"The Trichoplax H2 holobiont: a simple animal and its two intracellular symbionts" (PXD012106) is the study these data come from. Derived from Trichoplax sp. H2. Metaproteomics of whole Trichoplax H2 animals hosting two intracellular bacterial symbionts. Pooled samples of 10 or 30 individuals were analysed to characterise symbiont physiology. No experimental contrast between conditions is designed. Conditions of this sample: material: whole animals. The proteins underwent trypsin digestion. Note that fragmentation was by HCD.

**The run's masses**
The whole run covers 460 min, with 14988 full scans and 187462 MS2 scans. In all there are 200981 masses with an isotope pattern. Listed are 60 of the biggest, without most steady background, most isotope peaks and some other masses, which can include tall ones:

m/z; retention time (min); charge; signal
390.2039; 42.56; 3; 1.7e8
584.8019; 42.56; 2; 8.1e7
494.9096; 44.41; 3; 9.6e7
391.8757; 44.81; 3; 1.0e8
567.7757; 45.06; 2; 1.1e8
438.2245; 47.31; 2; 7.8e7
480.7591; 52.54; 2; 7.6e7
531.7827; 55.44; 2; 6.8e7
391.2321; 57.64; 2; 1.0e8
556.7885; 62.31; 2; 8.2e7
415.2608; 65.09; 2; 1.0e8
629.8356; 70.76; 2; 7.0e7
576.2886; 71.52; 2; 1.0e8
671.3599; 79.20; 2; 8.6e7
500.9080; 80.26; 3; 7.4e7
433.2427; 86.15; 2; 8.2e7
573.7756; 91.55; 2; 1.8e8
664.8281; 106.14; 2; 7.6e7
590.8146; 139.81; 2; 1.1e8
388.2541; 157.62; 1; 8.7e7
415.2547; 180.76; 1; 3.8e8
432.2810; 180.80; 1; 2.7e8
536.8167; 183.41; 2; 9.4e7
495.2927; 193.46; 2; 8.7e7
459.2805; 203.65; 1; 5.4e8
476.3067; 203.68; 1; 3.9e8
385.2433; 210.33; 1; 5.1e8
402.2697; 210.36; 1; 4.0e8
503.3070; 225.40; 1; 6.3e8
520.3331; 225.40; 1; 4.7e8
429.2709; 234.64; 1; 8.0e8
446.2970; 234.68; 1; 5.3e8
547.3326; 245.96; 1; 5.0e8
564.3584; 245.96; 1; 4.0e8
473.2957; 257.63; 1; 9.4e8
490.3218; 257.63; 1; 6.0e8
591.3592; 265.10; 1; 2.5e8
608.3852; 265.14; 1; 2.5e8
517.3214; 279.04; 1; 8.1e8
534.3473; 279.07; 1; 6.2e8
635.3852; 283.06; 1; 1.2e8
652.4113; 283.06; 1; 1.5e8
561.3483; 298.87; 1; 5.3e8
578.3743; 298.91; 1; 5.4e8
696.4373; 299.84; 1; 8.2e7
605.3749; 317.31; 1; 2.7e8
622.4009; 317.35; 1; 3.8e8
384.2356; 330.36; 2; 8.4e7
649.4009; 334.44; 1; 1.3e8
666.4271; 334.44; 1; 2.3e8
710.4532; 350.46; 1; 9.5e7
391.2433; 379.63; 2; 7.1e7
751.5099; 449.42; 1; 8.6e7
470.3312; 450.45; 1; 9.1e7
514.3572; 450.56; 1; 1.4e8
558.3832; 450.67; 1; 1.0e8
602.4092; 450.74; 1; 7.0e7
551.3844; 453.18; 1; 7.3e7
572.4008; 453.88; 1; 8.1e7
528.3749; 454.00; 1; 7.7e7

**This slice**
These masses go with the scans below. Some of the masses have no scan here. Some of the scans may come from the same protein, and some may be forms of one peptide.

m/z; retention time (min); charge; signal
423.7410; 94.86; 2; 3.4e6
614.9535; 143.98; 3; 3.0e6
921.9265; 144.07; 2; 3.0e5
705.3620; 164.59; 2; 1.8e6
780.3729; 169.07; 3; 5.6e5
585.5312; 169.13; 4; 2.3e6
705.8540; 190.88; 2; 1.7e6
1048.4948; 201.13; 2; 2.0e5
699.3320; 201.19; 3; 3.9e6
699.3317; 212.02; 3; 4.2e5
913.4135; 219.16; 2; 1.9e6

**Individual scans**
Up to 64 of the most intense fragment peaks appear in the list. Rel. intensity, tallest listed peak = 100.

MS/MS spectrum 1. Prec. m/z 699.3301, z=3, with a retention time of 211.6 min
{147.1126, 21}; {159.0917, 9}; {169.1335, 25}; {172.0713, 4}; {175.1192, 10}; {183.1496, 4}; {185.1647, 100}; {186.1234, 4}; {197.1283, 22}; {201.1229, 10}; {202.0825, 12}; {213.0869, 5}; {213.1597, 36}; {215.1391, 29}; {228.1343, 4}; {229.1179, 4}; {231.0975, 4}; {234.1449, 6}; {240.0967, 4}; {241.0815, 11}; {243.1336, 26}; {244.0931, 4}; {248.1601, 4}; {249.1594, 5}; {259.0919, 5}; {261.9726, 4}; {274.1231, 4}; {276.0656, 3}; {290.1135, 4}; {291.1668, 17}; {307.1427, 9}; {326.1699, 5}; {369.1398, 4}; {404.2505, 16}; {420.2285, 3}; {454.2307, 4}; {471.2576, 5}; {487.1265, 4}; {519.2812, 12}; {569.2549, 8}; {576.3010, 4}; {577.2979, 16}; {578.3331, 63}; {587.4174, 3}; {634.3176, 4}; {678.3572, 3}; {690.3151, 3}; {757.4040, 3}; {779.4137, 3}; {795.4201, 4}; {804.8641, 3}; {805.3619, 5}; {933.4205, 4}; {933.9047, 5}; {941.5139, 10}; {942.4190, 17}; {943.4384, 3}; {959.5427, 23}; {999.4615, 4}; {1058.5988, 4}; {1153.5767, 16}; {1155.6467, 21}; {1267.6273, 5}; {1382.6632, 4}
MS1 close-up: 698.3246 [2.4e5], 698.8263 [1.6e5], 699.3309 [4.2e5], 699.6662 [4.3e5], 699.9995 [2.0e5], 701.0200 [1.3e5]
Matched peaks:
y(1) +K: 147.1126
y(2) +S: 234.1449
y(3) +G: 291.1668
y(4) +L: 404.2505
y(5) +D: 519.2812
y(8) +FFK: 941.5139
y(8)(2+): 471.2576
y(10) +PD: 1153.5767
y(10)(2+): 577.2979
y(11) +N: 1267.6273
y(11)(2+): 634.3176
y(12) +D: 1382.6632
y(16)(2+): 942.4190
b(2) +VI: 213.1597
y(14)-NH3(2+): 804.8641
y(16)-H2O(2+): 933.4205
y(16)-NH3(2+): 933.9047
a(2): 185.1647
internal DL-CO: 201.1229
internal PD: 213.0869
internal IE-CO: 215.1391
internal DL: 229.1179
internal EE-CO: 231.0975
internal EE-H2O: 241.0815
internal IE: 243.1336
internal QD: 244.0931
internal EE: 259.0919
y(14)-NH3(2+)+i: 805.3619
Candidates, best first:
1. VIEEQDDNPDFFKDLGSK, 99%

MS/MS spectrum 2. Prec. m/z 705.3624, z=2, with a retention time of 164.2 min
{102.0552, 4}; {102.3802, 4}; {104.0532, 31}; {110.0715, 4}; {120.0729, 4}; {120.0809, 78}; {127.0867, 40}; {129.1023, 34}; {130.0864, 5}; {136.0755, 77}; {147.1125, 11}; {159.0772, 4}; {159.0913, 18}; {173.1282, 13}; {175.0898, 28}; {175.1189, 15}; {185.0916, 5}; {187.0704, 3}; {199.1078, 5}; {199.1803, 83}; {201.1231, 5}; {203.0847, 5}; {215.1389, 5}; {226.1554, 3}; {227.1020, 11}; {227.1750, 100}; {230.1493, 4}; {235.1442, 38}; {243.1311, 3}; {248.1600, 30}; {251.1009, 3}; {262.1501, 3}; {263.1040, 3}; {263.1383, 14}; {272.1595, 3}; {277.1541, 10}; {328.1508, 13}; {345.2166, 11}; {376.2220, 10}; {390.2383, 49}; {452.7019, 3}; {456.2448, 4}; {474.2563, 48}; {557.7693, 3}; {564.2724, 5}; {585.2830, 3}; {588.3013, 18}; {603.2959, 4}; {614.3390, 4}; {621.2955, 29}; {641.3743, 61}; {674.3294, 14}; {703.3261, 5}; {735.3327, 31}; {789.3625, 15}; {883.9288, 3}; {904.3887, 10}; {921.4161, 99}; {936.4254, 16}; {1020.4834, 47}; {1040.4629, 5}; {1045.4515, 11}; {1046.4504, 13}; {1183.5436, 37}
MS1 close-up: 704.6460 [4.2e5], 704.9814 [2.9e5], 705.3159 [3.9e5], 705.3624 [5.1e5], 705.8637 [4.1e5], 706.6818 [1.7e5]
Matched peaks:
y(1) +R: 175.1189
y(2) +S: 262.1501
y(5) +SQS: 564.2724
y(6) +G: 621.2955
y(7) +N: 735.3327
y(8) +W: 921.4161
y(9) +V: 1020.4834
y(10) +Y: 1183.5436
b(2) +IL: 227.1750
b(3) +Y: 390.2383
y(8)-NH3: 904.3887
y(8)-NH3(2+): 452.7019
a(2): 199.1803
internal YV-CO: 235.1442
internal YV: 263.1383
internal LY: 277.1541
internal LYV: 376.2220
immonium Y: 136.0755
immonium W: 159.0913
Candidates, best first:
1. ILYVWNGSQSSR, 99%

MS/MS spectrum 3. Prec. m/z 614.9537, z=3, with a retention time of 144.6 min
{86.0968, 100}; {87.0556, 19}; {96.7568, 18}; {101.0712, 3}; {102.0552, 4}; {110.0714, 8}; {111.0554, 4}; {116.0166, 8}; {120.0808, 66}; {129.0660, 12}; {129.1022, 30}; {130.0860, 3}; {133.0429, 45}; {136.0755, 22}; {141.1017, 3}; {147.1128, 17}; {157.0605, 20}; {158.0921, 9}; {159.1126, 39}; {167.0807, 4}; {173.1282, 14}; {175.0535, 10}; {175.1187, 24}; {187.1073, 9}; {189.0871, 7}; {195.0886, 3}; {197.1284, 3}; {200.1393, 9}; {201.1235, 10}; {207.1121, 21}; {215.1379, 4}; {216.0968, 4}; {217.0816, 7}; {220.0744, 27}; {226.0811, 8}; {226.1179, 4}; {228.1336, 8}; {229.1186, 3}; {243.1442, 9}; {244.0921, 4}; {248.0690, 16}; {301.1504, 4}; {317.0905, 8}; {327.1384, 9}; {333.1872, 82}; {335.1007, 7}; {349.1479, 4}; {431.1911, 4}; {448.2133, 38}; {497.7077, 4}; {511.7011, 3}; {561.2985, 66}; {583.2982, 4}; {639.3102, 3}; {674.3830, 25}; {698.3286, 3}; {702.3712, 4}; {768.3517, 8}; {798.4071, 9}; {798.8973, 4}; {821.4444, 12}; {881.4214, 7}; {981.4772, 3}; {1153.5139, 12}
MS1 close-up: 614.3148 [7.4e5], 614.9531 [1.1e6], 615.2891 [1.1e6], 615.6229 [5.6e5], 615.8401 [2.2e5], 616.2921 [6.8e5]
Matched peaks:
y(1) +R: 175.1187
y(3) +TG: 333.1872
y(4) +D: 448.2133
y(5) +L: 561.2985
y(6) +I: 674.3830
y(7) +F: 821.4444
y(8) +C(+57.02): 981.4772
y(10) +GD: 1153.5139
b(2) +C(+57.02)S: 248.0690
b(3) +S: 335.1007
b(9)(2+): 511.7011
b(12)(2+) +FIL: 698.3286
y(1)-NH3: 158.0921
y(4)-NH3: 431.1911
y(4)-NH3(2+): 216.0968
b(3)-H2O: 317.0905
a(1): 133.0429
a(2): 220.0744
internal SL-CO: 173.1282
internal DT-CO: 189.0871
internal LN-CO: 200.1393
internal SL: 201.1235
internal DT: 217.0816
internal LN: 228.1336
internal LD: 229.1186
internal NK: 243.1442
internal KGD: 301.1504
immonium L/I: 86.0968
immonium N: 87.0556
immonium F: 120.0808
Candidates, best first:
1. C(+57.02)SSLNKGDC(+57.02)FILDTGR, 99%

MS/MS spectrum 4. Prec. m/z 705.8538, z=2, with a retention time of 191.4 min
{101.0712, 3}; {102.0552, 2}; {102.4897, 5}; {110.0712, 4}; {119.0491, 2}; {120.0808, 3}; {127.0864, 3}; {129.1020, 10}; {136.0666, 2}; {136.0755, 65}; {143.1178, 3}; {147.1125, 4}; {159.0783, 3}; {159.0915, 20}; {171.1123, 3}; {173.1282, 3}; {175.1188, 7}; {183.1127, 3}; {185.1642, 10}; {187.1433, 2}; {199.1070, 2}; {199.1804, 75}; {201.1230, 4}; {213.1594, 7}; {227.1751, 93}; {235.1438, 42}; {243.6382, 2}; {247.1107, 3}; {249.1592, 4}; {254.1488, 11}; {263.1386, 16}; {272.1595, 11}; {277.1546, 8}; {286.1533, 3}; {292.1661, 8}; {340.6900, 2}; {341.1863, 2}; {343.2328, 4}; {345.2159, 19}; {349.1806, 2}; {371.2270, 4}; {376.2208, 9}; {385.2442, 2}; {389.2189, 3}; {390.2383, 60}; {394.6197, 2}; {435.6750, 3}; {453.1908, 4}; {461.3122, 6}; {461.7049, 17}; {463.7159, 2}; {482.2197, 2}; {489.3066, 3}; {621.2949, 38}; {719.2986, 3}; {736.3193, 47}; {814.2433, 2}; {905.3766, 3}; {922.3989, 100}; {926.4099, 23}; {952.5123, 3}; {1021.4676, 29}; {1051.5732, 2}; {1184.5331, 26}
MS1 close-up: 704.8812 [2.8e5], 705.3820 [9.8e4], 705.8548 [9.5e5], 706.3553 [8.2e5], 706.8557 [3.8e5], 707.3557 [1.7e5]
Against scan 2, the neutral mass is about 0.98 Da heavier. Recurring here: that scan's b(2), b(3), y(1) and y(6). Shifted by that mass: scan 2's y(7) to 736.3193, y(8) to 922.3989, y(9) to 1021.4676, y(10) to 1184.5331.
Matched peaks:
y(1) +R: 175.1188
y(3) +SS: 349.1806
y(6) +GSQ: 621.2949
y(7) +N(+0.98): 736.3193
y(8) +W: 922.3989
y(8)(2+): 461.7049
y(9) +V: 1021.4676
y(10) +Y: 1184.5331
b(2) +IL: 227.1751
b(3) +Y: 390.2383
b(4) +V: 489.3066
y(7)-NH3: 719.2986
y(8)-NH3: 905.3766
y(8)-NH3(2+): 453.1908
a(2): 199.1804
a(4): 461.3122
internal YV-CO: 235.1438
internal LY-CO: 249.1592
internal YV: 263.1386
internal LY: 277.1546
internal VW: 286.1533
internal LYV: 376.2208
immonium Q: 101.0712
immonium Y: 136.0755
immonium W: 159.0915
Candidates, best first:
1. ILYVWN(+0.98)GSQSSR, 99%

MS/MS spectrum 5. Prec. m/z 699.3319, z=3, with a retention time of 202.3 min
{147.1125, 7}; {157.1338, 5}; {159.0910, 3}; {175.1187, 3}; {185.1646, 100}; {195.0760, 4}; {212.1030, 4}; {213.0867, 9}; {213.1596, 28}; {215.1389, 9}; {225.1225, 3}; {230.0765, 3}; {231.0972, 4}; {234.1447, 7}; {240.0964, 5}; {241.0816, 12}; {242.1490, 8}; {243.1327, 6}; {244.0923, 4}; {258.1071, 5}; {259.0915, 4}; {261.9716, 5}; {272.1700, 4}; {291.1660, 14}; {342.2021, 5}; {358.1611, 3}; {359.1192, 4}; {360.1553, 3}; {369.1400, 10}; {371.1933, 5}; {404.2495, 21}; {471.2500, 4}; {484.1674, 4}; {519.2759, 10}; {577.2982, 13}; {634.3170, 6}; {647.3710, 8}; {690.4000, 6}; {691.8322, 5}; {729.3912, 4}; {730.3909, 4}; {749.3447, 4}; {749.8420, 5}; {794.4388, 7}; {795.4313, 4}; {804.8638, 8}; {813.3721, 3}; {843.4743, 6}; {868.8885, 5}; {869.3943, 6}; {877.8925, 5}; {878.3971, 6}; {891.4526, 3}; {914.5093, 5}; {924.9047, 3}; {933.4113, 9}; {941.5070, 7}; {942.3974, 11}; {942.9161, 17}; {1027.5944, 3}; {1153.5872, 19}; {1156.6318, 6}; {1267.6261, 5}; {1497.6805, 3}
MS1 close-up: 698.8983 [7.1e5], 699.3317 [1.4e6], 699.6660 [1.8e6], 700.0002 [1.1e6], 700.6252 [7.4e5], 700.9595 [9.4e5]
The same precursor as scan 1, but 9 min earlier. Shared peaks include scan 1's y(3), y(4), y(5), y(8), y(10), y(10)(2+), y(11) and y(11)(2+).
Matched peaks:
y(1) +K: 147.1125
y(2) +S: 234.1447
y(3) +G: 291.1660
y(4) +L: 404.2495
y(5) +D: 519.2759
y(6) +K: 647.3710
y(7) +F: 794.4388
y(8) +F: 941.5070
y(10) +PD: 1153.5872
y(10)(2+): 577.2982
y(11) +N: 1267.6261
y(11)(2+): 634.3170
y(12)(2+) +D: 691.8322
y(13) +D: 1497.6805
y(13)(2+): 749.3447
y(14)(2+) +Q: 813.3721
y(15)(2+) +E: 877.8925
b(2) +VI: 213.1596
b(3) +E: 342.2021
y(14)-NH3(2+): 804.8638
y(15)-H2O(2+): 868.8885
y(16)-H2O(2+): 933.4113
a(2): 185.1646
internal NP: 212.1030
internal PD: 213.0867
internal IE-CO: 215.1389
internal IE-H2O: 225.1225
internal DN: 230.0765
internal EE-CO: 231.0972
internal EQ-H2O: 240.0964
internal EE-H2O: 241.0816
internal IE: 243.1327
internal QD: 244.0923
internal EQ: 258.1071
internal EE: 259.0915
internal QDD: 359.1192
internal PDF: 360.1553
y(13)(2+)+i: 749.8420
y(15)-H2O(2+)+i: 869.3943
y(15)(2+)+i: 878.3971
Candidates, best first:
1. VIEEQDDNPDFFKDLGSK, 99%

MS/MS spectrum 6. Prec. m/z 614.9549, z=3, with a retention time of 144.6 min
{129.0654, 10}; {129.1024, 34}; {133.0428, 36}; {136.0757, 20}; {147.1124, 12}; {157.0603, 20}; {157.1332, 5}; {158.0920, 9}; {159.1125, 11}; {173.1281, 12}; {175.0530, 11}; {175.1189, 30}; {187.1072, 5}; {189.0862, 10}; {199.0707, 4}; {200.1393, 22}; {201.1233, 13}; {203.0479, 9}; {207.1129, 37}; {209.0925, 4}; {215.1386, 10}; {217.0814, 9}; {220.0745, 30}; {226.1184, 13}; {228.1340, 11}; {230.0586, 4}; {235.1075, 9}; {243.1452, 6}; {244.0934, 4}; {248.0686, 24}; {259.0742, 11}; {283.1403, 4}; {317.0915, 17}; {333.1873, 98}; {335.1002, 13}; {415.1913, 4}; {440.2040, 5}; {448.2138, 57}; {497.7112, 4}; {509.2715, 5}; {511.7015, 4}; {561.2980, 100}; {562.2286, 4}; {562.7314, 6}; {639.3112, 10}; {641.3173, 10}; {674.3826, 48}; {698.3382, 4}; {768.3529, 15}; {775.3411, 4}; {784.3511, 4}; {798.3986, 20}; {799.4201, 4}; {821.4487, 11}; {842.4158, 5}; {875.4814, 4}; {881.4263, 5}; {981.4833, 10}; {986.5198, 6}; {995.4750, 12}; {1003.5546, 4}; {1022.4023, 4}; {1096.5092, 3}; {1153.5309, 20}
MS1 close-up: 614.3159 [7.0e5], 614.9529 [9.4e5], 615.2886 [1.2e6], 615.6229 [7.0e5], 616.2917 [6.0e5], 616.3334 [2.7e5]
The same precursor as scan 3 and at about the same time. Shared peaks include scan 3's y(1), y(3), y(4), y(5), y(6), y(7), y(8) and y(10).
Matched peaks:
y(1) +R: 175.1189
y(3) +TG: 333.1873
y(4) +D: 448.2138
y(5) +L: 561.2980
y(6) +I: 674.3826
y(7) +F: 821.4487
y(8) +C(+57.02): 981.4833
y(9) +D: 1096.5092
y(10) +G: 1153.5309
y(11)(2+) +K: 641.3173
y(12)(2+) +N: 698.3382
y(14)(2+) +SL: 798.3986
b(2) +C(+57.02)S: 248.0686
b(3) +S: 335.1002
b(5) +LN: 562.2286
b(9): 1022.4023
b(9)(2+): 511.7015
y(1)-NH3: 158.0920
b(2)-H2O: 230.0586
b(3)-H2O: 317.0915
a(1): 133.0428
a(2): 220.0745
internal SL-CO: 173.1281
internal DT-CO: 189.0862
internal DT-H2O: 199.0707
internal LN-CO: 200.1393
internal SL: 201.1233
internal DT: 217.0814
internal LN: 228.1340
internal NK: 243.1452
internal NKGD: 415.1913
Candidates, best first:
1. C(+57.02)SSLNKGDC(+57.02)FILDTGR, 99%

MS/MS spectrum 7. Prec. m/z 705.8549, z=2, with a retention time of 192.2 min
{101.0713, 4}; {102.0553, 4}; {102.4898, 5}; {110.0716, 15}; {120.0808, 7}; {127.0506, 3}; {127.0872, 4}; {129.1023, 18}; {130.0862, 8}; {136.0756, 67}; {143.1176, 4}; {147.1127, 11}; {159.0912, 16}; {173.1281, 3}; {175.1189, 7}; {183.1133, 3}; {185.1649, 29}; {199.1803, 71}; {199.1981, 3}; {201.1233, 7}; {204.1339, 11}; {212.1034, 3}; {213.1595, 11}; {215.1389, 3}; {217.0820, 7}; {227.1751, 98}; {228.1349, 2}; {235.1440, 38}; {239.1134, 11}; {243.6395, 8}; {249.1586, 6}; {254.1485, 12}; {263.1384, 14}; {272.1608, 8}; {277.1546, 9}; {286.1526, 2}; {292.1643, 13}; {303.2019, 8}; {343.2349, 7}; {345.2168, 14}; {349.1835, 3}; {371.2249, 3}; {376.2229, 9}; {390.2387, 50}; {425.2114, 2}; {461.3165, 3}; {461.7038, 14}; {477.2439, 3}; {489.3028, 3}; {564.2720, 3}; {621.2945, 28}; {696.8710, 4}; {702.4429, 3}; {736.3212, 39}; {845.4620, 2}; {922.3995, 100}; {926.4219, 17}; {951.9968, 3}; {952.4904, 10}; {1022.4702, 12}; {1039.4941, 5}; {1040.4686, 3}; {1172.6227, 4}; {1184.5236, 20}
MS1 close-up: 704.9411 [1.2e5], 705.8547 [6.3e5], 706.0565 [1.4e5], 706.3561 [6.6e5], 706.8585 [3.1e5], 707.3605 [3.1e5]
The same precursor as scan 4. Recurring here: scan 4's b(4), y(1), y(3), y(6), y(7), y(8), y(8)(2+) and y(10).
Matched peaks:
y(1) +R: 175.1189
y(3) +SS: 349.1835
y(4) +Q: 477.2439
y(5) +S: 564.2720
y(6) +G: 621.2945
y(7) +N(+0.98): 736.3212
y(8) +W: 922.3995
y(8)(2+): 461.7038
y(10) +YV: 1184.5236
b(2) +IL: 227.1751
b(3) +Y: 390.2387
b(4) +V: 489.3028
a(2): 199.1803
internal YV-CO: 235.1440
internal LY-CO: 249.1586
internal YV: 263.1384
internal LY: 277.1546
internal VW: 286.1526
internal LYV: 376.2229
immonium Q: 101.0713
immonium Y: 136.0756
immonium W: 159.0912
Candidates, best first:
1. ILYVWN(+0.98)GSQSSR, 99%

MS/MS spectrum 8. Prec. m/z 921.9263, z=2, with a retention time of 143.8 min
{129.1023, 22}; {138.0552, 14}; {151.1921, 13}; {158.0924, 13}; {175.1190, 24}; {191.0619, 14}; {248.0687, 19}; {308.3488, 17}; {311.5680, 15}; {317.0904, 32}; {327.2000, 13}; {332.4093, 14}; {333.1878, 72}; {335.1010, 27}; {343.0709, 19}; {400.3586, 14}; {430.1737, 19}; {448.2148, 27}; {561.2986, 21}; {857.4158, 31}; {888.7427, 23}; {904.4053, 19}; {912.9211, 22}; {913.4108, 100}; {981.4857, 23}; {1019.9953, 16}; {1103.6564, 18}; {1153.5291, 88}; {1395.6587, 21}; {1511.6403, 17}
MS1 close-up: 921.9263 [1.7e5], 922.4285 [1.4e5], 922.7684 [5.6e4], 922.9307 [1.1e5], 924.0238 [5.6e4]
Same neutral mass as scan 3, at another charge. The peaks in common include scan 3's b(2), b(3), y(1), y(3), y(4), y(5), y(8) and y(10).
Matched peaks:
y(1) +R: 175.1190
y(3) +TG: 333.1878
y(4) +D: 448.2148
y(5) +L: 561.2986
y(8) +C(+57.02)FI: 981.4857
y(10) +GD: 1153.5291
b(2) +C(+57.02)S: 248.0687
b(3) +S: 335.1010
y(1)-NH3: 158.0924
b(3)-H2O: 317.0904
b(4)-H2O: 430.1737
precursor-H2O(2+): 912.9211
precursor-NH3(2+): 913.4108
Candidates, best first:
1. C(+57.02)SSLNKGDC(+57.02)FILDTGR, 99%

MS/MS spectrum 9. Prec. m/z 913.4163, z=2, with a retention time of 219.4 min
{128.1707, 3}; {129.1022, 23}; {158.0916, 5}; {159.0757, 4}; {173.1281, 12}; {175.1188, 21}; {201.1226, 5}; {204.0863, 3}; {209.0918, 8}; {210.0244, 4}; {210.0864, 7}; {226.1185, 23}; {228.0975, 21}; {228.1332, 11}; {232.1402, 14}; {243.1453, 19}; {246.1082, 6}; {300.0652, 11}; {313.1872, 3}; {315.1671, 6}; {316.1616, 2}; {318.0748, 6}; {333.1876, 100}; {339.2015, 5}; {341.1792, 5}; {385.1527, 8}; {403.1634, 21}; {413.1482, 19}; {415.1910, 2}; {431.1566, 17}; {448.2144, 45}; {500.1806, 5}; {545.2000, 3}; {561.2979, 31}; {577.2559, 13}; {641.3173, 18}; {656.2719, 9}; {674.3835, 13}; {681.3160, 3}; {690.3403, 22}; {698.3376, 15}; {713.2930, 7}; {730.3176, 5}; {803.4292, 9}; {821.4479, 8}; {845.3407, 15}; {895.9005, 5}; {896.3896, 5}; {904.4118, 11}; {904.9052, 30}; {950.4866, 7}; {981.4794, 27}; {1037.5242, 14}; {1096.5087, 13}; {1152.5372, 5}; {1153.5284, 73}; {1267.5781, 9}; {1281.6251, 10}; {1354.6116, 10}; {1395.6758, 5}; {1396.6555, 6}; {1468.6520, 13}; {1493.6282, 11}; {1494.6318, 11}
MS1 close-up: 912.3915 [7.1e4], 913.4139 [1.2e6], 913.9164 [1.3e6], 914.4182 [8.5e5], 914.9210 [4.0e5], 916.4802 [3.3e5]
Compared with scan 8, the neutral mass is about 17.02 Da lighter. The peaks in common include that scan's y(1), y(3), y(4), y(5), y(8) and y(10). Shifted by that mass: scan 8's b(3) to 318.0748.
Matched peaks:
y(1) +R: 175.1188
y(2) +G: 232.1402
y(3) +T: 333.1876
y(4) +D: 448.2144
y(5) +L: 561.2979
y(6) +I: 674.3835
y(7) +F: 821.4479
y(8) +C(+57.02): 981.4794
y(9) +D: 1096.5087
y(10) +G: 1153.5284
y(11) +K: 1281.6251
y(11)(2+): 641.3173
y(12) +N: 1395.6758
y(12)(2+): 698.3376
b(3) +C(+39.99)SS: 318.0748
b(4) +L: 431.1566
b(5) +N: 545.2000
b(7) +KG: 730.3176
b(8) +D: 845.3407
b(13): 1493.6282
y(1)-NH3: 158.0916
y(3)-NH3: 316.1616
b(3)-H2O: 300.0652
b(4)-H2O: 413.1482
b(6)-NH3: 656.2719
b(7)-NH3: 713.2930
a(4): 403.1634
precursor-H2O(2+): 904.4118
precursor-NH3(2+): 904.9052
internal TG: 159.0757
internal SL-CO: 173.1281
internal SL: 201.1226
internal LN: 228.1332
internal NK: 243.1453
internal SLN: 315.1671
internal NKGD: 415.1910
b(13)+i: 1494.6318
Candidates, best first:
1. C(+39.99)SSLNKGDC(+57.02)FILDTGR, 70%

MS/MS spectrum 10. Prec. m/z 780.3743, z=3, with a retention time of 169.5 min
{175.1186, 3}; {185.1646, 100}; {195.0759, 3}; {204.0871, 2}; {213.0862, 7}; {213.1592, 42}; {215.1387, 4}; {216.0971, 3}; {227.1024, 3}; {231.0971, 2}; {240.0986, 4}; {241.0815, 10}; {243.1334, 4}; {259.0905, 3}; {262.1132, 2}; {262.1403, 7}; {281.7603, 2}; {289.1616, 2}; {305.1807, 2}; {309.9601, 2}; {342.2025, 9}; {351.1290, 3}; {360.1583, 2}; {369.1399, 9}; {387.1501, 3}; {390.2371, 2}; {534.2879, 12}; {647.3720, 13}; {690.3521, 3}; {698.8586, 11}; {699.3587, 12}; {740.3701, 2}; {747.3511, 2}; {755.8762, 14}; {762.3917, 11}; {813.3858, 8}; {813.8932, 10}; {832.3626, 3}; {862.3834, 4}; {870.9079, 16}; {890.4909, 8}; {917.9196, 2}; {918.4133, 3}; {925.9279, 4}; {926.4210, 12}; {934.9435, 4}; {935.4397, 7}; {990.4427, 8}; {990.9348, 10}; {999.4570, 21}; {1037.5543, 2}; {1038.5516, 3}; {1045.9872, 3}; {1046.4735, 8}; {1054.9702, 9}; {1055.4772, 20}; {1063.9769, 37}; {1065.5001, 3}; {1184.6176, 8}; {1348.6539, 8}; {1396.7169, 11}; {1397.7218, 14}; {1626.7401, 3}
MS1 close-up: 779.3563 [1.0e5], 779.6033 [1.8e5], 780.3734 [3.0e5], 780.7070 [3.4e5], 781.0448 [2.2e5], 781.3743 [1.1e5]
Compared with scan 5, this peptide measures about 243.13 Da heavier. Shared peaks include that scan's b(2) and b(3). Moved by the same mass: scan 5's y(1) to 390.2371 (y(3) here), y(3) to 534.2879 (y(5) here), y(4) to 647.3720 (y(6) here), y(5) to 762.3917 (y(7) here), y(6) to 890.4909 (y(8) here).
Matched peaks:
y(2) +DK: 262.1403
y(3) +K: 390.2371
y(5) +GS: 534.2879
y(6) +L: 647.3720
y(7) +D: 762.3917
y(8) +K: 890.4909
y(9) +F: 1037.5543
y(10) +F: 1184.6176
y(12) +PD: 1396.7169
y(12)(2+): 698.8586
y(13)(2+) +N: 755.8762
y(14)(2+) +D: 813.3858
y(15)(2+) +D: 870.9079
y(16)(2+) +Q: 934.9435
y(17)(2+) +E: 999.4570
y(18)(2+) +E: 1063.9769
y(19)(3+) +I: 747.3511
b(2) +VI: 213.1592
b(3) +E: 342.2025
y(12)-NH3(2+): 690.3521
y(15)-NH3(2+): 862.3834
y(16)-H2O(2+): 925.9279
y(16)-NH3(2+): 926.4210
y(17)-H2O(2+): 990.4427
y(17)-NH3(2+): 990.9348
y(18)-H2O(2+): 1054.9702
y(18)-NH3(2+): 1055.4772
a(2): 185.1646
internal PD: 213.0862
internal IE-CO: 215.1387
internal EE-CO: 231.0971
internal EE-H2O: 241.0815
internal IE: 243.1334
internal EE: 259.0905
internal EEQ-H2O: 369.1399
internal EEQ: 387.1501
y(12)(2+)+i: 699.3587
y(14)(2+)+i: 813.8932
y(16)(2+)+i: 935.4397
y(12)+i: 1397.7218
Candidates, best first:
1. VIEEQDDNPDFFKDLGSKDK, 99%

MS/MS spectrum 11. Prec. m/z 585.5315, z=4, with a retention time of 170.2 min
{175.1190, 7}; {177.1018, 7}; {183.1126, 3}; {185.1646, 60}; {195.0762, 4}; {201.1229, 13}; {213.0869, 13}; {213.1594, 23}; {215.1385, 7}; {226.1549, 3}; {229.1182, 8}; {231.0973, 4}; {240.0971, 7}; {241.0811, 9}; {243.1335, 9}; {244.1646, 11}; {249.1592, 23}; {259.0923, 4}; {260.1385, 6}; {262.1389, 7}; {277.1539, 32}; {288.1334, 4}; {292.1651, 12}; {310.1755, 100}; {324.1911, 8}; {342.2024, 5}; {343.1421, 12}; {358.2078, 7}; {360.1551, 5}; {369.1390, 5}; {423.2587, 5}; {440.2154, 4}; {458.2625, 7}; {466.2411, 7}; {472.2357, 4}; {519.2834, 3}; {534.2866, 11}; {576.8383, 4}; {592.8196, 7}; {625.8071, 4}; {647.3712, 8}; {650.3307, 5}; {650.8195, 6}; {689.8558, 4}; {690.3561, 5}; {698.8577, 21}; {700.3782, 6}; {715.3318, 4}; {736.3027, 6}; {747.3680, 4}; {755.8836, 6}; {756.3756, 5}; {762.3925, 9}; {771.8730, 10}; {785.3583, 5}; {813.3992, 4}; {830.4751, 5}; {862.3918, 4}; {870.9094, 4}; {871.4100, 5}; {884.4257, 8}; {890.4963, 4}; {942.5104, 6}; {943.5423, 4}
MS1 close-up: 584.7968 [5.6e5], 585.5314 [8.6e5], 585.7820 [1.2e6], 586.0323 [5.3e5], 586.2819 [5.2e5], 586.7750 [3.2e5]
Same neutral mass as scan 10, at another charge. Shared peaks include scan 10's y(5), y(6), y(7), y(8), y(12)(2+), y(13)(2+), y(14)(2+) and y(15)(2+).
Matched peaks:
y(2) +DK: 262.1389
y(5) +GSK: 534.2866
y(6) +L: 647.3712
y(6)(2+): 324.1911
y(7) +D: 762.3925
y(8) +K: 890.4963
y(9)(2+) +F: 519.2834
y(10)(2+) +F: 592.8196
y(11)(2+) +D: 650.3307
y(12)(2+) +P: 698.8577
y(12)(3+): 466.2411
y(13)(2+) +N: 755.8836
y(14)(2+) +D: 813.3992
y(15)(2+) +D: 870.9094
b(2) +VI: 213.1594
b(3) +E: 342.2024
y(12)-H2O(2+): 689.8558
y(13)-NH3(2+): 747.3680
y(15)-NH3(2+): 862.3918
a(2): 185.1646
internal PDF: 360.1551
y(12)-H2O(2+)+i: 690.3561
y(15)(2+)+i: 871.4100
Candidates, best first:
1. VIEEQDDNPDFFKDLGSKDK, 99%

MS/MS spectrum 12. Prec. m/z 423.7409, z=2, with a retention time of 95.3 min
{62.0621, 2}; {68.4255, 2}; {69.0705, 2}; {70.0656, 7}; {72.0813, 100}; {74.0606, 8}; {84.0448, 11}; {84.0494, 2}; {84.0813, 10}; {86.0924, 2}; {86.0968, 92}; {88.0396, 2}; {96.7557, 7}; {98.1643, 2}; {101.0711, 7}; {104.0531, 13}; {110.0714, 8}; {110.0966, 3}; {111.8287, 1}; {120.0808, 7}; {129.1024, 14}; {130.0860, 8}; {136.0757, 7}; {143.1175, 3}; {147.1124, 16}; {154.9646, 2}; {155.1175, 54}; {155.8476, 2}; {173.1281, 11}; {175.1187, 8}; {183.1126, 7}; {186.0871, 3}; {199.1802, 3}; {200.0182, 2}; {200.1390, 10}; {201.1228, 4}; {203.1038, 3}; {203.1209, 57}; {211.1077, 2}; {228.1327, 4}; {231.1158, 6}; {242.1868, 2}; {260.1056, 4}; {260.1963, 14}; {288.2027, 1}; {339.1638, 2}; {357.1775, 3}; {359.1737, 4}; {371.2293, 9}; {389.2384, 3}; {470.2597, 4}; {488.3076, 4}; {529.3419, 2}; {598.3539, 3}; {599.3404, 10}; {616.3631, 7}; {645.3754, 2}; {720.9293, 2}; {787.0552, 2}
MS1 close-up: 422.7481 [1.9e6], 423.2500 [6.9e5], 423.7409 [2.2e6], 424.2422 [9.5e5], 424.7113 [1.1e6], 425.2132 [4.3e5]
Matched peaks:
y(1) +K: 147.1124
y(2) +L: 260.1963
y(3) +E: 389.2384
y(4) +V: 488.3076
y(5) +Q: 616.3631
b(2) +VM: 231.1158
b(3) +Q: 359.1737
y(1)-H2O: 129.1024
y(1)-NH3: 130.0860
y(2)-H2O: 242.1868
y(3)-H2O: 371.2293
y(5)-H2O: 598.3539
y(5)-NH3: 599.3404
a(2): 203.1209
internal QV-CO: 200.1390
internal QV: 228.1327
internal MQ: 260.1056
internal QVE-H2O: 339.1638
internal QVE: 357.1775
internal QVEL: 470.2597
immonium V: 72.0813
immonium E-H2O: 84.0448
immonium K-NH3: 84.0813
immonium L/I: 86.0968
immonium Q: 101.0711
immonium M: 104.0531
Candidates, best first:
1. VMQVELK, 99%

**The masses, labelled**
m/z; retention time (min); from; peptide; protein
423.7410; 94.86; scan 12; VMQVELK; HP domain-containing protein (B3RRZ6)
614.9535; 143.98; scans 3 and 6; C(+57.02)SSLNKGDC(+57.02)FILDTGR; HP domain-containing protein (B3RRZ6)
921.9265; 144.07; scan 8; C(+57.02)SSLNKGDC(+57.02)FILDTGR; HP domain-containing protein (B3RRZ6)
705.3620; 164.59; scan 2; ILYVWNGSQSSR; HP domain-containing protein (B3RRZ6)
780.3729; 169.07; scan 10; VIEEQDDNPDFFKDLGSKDK; HP domain-containing protein (B3RRZ6)
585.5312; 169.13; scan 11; VIEEQDDNPDFFKDLGSKDK; HP domain-containing protein (B3RRZ6)
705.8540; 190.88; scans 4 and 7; ILYVWN(+0.98)GSQSSR; HP domain-containing protein (B3RRZ6)
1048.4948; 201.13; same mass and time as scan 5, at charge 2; VIEEQDDNPDFFKDLGSK; HP domain-containing protein (B3RRZ6)
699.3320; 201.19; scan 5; VIEEQDDNPDFFKDLGSK; HP domain-containing protein (B3RRZ6)
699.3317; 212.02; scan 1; VIEEQDDNPDFFKDLGSK; HP domain-containing protein (B3RRZ6)
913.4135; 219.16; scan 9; C(+39.99)SSLNKGDC(+57.02)FILDTGR (uncertain); HP domain-containing protein (B3RRZ6), if the peptide is right

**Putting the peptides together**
- Scans 1, 2, 3, 4, 5, 6, 7, 8, 10, 11 and 12: 5 peptides of HP domain-containing protein (TRIADDRAFT_54421, B3RRZ6, Trichoplax adhaerens). These scans cover residues 171-205 and 231-250 of its 834 residues. Scan 9 may belong here too.